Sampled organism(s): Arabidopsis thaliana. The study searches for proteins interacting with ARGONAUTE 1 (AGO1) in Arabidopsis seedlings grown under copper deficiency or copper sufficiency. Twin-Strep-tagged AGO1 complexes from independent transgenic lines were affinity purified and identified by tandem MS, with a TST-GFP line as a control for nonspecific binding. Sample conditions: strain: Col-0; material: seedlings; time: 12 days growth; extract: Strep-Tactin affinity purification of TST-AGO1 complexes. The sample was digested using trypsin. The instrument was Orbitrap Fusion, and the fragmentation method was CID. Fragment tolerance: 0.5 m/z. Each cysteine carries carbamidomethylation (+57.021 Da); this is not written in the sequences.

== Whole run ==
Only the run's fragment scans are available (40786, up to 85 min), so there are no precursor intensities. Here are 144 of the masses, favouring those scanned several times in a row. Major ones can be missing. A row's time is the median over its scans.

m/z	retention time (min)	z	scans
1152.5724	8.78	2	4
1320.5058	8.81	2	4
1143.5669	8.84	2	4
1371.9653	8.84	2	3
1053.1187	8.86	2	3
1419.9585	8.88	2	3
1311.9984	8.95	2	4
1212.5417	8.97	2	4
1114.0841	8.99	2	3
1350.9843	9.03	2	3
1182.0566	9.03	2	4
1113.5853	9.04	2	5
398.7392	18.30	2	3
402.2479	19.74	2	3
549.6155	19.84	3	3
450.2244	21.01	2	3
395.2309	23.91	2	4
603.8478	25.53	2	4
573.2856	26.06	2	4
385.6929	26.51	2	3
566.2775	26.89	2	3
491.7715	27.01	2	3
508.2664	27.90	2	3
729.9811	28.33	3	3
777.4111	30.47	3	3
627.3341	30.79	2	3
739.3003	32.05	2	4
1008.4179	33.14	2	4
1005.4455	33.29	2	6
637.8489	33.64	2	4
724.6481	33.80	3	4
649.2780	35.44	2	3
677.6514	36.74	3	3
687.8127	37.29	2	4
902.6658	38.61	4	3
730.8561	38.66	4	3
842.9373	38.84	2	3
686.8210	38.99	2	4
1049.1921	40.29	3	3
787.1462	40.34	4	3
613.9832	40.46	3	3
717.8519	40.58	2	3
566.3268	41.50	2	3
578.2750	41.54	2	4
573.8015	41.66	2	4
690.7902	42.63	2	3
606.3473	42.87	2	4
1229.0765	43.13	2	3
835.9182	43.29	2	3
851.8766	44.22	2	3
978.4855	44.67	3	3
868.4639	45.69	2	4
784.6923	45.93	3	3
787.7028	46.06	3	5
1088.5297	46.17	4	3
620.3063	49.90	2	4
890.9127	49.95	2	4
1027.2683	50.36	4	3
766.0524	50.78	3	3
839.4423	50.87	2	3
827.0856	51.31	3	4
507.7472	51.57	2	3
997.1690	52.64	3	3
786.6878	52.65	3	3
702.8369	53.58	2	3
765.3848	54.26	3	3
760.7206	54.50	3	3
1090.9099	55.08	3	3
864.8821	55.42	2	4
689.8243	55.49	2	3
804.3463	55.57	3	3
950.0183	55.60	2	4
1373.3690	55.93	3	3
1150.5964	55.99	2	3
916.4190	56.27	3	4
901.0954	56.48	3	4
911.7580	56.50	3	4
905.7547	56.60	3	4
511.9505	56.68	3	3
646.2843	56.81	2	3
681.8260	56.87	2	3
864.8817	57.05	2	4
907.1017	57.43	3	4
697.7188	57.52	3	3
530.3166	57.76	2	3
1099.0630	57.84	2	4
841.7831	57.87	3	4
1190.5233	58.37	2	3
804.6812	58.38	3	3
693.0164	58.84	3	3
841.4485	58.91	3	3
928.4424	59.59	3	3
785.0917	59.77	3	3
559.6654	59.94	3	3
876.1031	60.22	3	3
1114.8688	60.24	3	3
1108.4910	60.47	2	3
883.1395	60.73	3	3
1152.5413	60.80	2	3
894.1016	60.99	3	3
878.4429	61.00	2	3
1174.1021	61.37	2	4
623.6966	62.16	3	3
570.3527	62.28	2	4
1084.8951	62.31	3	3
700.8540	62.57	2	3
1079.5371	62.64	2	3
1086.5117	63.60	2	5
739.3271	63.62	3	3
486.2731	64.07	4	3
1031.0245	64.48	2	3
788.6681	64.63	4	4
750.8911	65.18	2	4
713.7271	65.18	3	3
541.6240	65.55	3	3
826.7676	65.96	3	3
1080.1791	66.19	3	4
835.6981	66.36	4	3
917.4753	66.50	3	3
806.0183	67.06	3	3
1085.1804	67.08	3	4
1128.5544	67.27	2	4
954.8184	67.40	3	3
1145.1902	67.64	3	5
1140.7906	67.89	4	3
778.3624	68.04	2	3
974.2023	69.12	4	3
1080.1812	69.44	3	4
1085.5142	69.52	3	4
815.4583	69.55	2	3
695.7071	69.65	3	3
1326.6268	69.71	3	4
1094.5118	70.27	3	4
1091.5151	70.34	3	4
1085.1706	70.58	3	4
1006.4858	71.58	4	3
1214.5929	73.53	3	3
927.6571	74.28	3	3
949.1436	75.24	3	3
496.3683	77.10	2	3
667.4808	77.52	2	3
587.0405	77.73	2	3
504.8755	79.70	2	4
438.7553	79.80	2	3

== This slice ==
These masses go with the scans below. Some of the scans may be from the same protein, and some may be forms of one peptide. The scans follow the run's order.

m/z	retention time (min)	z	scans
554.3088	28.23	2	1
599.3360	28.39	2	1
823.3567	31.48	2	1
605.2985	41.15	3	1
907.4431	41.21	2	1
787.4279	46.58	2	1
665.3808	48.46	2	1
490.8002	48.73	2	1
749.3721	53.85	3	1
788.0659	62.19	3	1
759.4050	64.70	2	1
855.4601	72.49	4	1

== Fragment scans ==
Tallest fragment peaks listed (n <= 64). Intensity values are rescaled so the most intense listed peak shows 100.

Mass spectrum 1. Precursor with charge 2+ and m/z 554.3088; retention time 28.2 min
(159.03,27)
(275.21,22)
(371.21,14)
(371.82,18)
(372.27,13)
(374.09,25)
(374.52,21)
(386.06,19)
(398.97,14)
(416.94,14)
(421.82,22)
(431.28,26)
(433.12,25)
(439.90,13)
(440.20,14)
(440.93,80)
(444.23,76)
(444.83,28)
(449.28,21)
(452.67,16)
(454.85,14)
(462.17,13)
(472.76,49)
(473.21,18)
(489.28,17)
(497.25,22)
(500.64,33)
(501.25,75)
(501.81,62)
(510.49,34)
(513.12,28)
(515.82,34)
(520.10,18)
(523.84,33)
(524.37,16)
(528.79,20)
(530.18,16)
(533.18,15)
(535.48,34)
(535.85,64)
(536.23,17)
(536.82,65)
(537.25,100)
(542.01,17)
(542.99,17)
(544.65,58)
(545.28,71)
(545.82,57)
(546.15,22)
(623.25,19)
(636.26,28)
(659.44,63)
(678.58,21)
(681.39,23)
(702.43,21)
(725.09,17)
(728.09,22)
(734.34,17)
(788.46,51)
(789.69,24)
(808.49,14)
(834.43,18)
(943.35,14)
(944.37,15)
ID: YGVEVADVKK, 0.99
Labelled peaks:
275.21	y_2+
374.09	y_3+
489.28	y_4+
659.44	y_6+
788.46	y_7+
444.23	y_8++
472.76	y_9++
449.28	b_4+
734.34	b_7+
431.28	b_4-H2O+
530.18	b_5-H2O+
944.37	y_9+ or b_9-NH3+
545.28	precursor-H2O++

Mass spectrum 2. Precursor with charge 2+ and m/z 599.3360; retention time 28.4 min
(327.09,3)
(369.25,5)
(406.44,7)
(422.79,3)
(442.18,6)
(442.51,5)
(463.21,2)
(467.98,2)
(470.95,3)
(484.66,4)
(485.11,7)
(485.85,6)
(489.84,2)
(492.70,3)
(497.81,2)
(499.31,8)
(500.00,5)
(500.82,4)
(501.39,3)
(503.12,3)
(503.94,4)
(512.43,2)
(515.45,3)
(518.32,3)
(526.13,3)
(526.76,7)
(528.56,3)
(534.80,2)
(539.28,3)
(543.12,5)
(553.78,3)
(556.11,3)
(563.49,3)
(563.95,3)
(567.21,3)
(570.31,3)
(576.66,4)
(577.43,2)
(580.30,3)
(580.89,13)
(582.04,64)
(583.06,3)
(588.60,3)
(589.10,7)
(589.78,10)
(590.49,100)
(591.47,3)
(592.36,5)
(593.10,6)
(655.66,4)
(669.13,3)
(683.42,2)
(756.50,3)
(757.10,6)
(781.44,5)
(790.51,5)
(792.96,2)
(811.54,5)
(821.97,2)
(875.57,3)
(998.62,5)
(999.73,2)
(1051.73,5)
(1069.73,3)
ID: EAADKLQGPLR, 0.99
Labelled peaks:
442.18	y_4+
570.31	y_5+
683.42	y_6+
811.54	y_7+
499.31	y_9++
756.50	b_7+
369.25	b_4-H2O+
590.49	precursor-H2O++

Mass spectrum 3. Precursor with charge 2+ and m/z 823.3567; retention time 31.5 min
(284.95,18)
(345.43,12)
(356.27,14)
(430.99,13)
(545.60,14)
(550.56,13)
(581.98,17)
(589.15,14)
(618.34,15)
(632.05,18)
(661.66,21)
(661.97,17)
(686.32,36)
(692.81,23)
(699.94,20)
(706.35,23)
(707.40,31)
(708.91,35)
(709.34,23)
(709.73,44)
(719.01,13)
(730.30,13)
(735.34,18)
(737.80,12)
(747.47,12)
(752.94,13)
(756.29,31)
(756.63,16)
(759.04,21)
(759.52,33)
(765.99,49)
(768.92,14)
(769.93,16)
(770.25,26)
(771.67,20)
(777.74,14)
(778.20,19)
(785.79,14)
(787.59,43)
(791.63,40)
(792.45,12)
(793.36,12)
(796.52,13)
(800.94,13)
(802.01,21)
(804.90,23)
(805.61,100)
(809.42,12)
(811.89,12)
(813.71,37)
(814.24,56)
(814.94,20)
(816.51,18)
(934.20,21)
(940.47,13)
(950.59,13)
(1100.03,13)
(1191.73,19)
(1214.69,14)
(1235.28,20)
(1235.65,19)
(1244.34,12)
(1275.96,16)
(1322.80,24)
ID: YCSPSTTYPCQPGK, 0.90
Labelled peaks:
589.15	y_5+
686.32	y_6+
950.59	y_8+
1235.65	y_11+
618.34	y_11++
1322.80	y_12+
661.97	y_12++
814.24	precursor-H2O++

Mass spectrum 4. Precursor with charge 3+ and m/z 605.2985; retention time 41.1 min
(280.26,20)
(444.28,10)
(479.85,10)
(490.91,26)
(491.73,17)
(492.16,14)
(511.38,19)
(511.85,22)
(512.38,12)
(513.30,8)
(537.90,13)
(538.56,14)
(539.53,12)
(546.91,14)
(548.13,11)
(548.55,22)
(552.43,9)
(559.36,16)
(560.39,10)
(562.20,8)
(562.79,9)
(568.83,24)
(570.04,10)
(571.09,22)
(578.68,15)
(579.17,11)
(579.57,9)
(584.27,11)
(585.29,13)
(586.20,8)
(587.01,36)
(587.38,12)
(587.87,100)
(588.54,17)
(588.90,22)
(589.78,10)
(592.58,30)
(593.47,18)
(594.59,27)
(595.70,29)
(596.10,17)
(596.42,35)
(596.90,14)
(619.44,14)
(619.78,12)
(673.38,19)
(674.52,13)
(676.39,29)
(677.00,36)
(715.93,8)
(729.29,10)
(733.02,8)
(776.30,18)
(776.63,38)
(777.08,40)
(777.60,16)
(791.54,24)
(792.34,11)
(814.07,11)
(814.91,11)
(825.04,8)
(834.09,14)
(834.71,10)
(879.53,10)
ID: FDSINSSKDFGGPSLSR, 0.99
Labelled peaks:
559.36	y_5+
673.38	y_7+
676.39	y_13++
733.02	y_14++
776.63	y_15++
834.09	y_16++
879.53	b_8+
677.00	b_13++
777.08	b_15++
619.44	y_12++ or b_12-H2O++

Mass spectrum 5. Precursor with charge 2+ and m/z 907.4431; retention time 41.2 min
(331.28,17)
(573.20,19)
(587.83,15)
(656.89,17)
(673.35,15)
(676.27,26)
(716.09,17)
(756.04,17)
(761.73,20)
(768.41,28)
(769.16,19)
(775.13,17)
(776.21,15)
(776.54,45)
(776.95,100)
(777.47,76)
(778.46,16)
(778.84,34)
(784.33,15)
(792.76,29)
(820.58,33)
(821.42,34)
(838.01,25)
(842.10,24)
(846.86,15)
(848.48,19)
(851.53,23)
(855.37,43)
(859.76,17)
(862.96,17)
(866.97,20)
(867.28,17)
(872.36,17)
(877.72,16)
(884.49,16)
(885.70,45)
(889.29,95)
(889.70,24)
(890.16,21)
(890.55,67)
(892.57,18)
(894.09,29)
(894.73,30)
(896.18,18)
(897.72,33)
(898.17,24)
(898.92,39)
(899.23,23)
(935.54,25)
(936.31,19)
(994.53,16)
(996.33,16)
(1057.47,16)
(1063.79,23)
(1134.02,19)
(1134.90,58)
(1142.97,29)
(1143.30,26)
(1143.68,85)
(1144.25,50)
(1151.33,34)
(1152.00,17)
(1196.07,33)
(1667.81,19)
The same neutral mass as scan 4, in a different charge state and at about the same time. The peaks in common include scan 4's y_7+, y_13++ and y_15++.
ID: FDSINSSKDFGGPSLSR, 0.90
Labelled peaks:
673.35	y_7+
820.58	y_8+
935.54	y_9+
1063.79	y_10+
676.27	y_13++
776.54	y_15++
994.53	b_9+
898.92	precursor-H2O++

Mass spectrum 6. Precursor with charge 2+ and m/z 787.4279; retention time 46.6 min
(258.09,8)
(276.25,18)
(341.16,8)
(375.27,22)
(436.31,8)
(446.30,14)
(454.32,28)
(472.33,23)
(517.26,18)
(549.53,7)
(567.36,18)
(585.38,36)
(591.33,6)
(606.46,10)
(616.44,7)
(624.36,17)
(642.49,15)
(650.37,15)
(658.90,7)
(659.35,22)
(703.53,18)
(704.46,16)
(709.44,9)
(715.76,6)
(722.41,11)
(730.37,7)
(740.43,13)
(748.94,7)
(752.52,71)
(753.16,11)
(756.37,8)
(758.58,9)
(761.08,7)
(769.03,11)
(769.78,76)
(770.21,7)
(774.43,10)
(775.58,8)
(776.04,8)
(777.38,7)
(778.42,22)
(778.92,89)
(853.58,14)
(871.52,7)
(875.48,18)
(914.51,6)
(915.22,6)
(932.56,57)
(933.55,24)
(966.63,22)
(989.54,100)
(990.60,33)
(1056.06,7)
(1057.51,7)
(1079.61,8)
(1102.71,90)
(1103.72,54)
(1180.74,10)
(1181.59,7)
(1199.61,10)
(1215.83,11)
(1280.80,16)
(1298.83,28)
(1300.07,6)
ID: GVTTIIGGGDSVAAVEK, 0.99
Labelled peaks:
276.25	y_2+
375.27	y_3+
446.30	y_4+
517.26	y_5+
616.44	y_6+
703.53	y_7+
875.48	y_9+
932.56	y_10+
989.54	y_11+
1102.71	y_12+
1215.83	y_13+
658.90	y_14++
709.44	y_15++
472.33	b_5+
585.38	b_6+
642.49	b_7+
756.37	b_9+
871.52	b_10+
1057.51	b_12+
1199.61	b_14+
1298.83	b_15+
914.51	y_10-H2O+
341.16	b_4-H2O+
454.32	b_5-H2O+
567.36	b_6-H2O+
624.36	b_7-H2O+
853.58	b_10-H2O+
1280.80	b_15-H2O+
778.42	precursor-H2O++
933.55	y_10+ M+1
990.60	y_11+ M+1
1103.72	y_12+ M+1

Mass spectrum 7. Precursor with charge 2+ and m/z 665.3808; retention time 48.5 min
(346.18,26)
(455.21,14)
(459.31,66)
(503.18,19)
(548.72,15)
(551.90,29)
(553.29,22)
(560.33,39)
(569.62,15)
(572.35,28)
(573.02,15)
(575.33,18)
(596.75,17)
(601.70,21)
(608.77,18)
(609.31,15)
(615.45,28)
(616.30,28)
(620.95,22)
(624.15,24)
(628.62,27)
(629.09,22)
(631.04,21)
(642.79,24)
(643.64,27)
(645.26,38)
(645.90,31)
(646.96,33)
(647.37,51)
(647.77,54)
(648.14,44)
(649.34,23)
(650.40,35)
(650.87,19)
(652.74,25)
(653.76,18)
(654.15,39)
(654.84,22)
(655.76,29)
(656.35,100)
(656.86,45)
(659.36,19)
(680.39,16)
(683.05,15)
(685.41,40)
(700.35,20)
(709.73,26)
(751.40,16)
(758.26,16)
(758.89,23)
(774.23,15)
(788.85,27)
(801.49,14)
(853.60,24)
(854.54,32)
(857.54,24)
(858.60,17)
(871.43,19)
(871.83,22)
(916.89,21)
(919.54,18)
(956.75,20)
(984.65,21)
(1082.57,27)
ID: GGSTAVTAILINGR, 0.99
Labelled peaks:
346.18	y_3+
459.31	y_4+
572.35	y_5+
685.41	y_6+
857.54	y_8+
645.26	b_8+
871.43	b_10+
984.65	b_11+
455.21	b_6-H2O+
656.35	precursor-H2O++
858.60	y_8+ M+1

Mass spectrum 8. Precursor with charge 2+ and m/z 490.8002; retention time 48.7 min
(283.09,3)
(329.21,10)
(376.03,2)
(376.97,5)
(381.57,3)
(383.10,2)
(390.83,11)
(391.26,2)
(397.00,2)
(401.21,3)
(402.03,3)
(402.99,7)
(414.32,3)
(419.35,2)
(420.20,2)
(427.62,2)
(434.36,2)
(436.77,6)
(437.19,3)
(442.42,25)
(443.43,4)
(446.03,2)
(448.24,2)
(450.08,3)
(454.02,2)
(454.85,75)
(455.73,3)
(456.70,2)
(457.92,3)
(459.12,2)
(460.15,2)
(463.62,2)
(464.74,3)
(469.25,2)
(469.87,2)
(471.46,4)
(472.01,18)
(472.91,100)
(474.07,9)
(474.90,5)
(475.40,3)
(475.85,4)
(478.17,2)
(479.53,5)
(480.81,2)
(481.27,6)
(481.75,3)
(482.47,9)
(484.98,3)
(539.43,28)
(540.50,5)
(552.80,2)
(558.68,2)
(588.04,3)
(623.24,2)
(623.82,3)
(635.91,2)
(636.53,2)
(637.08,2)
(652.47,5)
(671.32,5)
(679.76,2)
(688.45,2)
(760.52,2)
ID: SLQIPLPGR, 0.95
Labelled peaks:
390.83	y_7++
329.21	b_3+ or y_3+
442.42	y_4+ or b_4+
539.43	y_5+ or b_5+

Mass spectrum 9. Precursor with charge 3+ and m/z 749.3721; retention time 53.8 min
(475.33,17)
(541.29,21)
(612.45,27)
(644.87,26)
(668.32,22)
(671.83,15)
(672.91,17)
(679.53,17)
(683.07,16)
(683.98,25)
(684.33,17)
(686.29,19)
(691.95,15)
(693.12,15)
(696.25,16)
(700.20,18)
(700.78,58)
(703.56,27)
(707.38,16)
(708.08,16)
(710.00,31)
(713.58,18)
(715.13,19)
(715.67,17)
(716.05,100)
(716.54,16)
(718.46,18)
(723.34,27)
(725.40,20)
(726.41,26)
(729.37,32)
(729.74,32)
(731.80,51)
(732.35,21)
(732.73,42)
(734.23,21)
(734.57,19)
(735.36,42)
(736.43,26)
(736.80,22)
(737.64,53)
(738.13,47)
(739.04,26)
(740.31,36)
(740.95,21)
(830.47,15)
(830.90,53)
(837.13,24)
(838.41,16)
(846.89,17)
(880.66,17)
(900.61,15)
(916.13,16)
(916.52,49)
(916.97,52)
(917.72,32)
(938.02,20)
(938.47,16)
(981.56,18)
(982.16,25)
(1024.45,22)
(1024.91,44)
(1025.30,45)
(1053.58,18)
ID: TPSSDVDSQYISQLLAEHQK, 0.90
Labelled peaks:
541.29	y_4+
612.45	y_5+
725.40	y_6+
838.41	y_7+
1053.58	y_9+
729.37	y_12++
830.90	y_14++
1024.91	y_18++
716.05	y_19+++

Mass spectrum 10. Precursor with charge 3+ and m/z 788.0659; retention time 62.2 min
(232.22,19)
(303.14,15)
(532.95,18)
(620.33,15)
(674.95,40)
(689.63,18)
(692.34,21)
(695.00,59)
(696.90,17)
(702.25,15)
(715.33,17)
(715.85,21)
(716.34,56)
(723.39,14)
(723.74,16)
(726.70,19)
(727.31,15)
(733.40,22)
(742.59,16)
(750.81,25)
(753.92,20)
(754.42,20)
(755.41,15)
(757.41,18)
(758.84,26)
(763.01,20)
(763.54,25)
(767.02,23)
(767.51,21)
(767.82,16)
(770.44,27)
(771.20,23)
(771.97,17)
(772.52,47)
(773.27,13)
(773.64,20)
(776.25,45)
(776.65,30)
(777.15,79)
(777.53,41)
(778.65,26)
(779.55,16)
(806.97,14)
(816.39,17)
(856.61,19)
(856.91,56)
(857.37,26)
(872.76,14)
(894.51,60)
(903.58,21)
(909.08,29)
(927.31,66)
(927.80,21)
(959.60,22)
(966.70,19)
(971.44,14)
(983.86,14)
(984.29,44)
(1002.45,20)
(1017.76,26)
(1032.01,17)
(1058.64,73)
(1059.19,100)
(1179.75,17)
ID: unassigned

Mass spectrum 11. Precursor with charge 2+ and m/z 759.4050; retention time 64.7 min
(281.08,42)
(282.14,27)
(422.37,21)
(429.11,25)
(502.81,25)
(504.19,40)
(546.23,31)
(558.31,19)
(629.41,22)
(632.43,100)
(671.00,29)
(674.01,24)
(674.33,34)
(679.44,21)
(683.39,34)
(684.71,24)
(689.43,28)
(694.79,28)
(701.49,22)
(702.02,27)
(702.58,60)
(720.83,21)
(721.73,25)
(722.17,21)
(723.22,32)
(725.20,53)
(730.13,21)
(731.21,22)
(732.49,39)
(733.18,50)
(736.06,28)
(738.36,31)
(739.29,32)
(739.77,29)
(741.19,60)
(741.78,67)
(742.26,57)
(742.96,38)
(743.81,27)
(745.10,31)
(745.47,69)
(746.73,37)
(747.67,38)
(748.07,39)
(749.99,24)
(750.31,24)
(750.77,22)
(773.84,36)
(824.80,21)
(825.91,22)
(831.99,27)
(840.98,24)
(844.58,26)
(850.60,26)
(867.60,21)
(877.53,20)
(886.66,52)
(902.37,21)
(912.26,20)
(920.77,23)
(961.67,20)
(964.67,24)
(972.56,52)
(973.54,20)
ID: LGPFMQVLPICSR, 0.99
Labelled peaks:
422.37	y_3+
632.43	y_5+
745.47	y_6+
844.58	y_7+
972.56	y_8+
546.23	b_5+
886.66	b_8+
674.33	b_6+ or y_11++
750.31	precursor-H2O++
973.54	y_8+ M+1

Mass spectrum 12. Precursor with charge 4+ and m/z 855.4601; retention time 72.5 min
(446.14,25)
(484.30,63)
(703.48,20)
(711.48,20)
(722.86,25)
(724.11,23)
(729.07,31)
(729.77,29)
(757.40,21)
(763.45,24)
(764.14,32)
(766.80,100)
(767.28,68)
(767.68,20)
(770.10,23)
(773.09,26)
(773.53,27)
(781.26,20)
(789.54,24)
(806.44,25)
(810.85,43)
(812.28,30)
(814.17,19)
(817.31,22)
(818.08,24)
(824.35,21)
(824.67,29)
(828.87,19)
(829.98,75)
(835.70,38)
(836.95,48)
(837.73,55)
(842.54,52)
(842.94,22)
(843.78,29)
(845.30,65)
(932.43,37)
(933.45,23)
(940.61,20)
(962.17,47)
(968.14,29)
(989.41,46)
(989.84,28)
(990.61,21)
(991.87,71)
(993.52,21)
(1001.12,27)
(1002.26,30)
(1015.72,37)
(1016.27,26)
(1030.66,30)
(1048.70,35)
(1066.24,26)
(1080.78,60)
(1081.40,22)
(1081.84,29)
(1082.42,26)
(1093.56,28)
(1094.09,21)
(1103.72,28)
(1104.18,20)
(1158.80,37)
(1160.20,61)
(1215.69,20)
ID: FAAGTEAIANKLAELSEKGVTTIIGGGDSVAAVEK as its M+1 isotope, 0.55
Labelled peaks:
446.14	y_4+
703.48	y_7+
932.43	y_10+
989.41	y_11+
1215.69	y_13+
1016.27	y_21++
1080.78	y_22++
1001.12	b_20++
1158.80	b_23++
968.14	b_30+++
933.45	y_10+ M+1

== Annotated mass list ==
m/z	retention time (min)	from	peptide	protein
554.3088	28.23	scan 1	YGVEVADVKK	LysM domain-containing protein (A0A5S9Y2G4)
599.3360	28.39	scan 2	EAADKLQGPLR	CRD1
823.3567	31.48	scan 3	YCSPSTTYPCQPGK	At2g43610
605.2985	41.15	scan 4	FDSINSSKDFGGPSLSR	ATEH1
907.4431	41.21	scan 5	FDSINSSKDFGGPSLSR	ATEH1
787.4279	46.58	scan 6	GVTTIIGGGDSVAAVEK	PGK1 (or a close relative)
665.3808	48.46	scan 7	GGSTAVTAILINGR	At1g22280
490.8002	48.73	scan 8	SLQIPLPGR	LysM domain-containing protein (A0A5S9Y2G4)
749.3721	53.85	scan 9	TPSSDVDSQYISQLLAEHQK	At3g08620
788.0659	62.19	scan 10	unassigned	-
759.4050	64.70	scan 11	LGPFMQVLPICSR	At3g08620
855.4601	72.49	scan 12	FAAGTEAIANKLAELSEKGVTTIIGGGDSVAAVEK as its M+1 isotope (uncertain)	PGK1, if the peptide is right

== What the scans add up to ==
- Scans 1 and 8: 2 peptides of LysM domain-containing protein (C24_LOCUS21539, A0A5S9Y2G4). These scans cover residues 95-104 and 119-127 of its 409 residues.
- Scans 9 and 11: 2 peptides of KH domain-containing protein At3g08620 (At3g08620, Q8GYR4). These scans cover residues 22-54 of its 283 residues.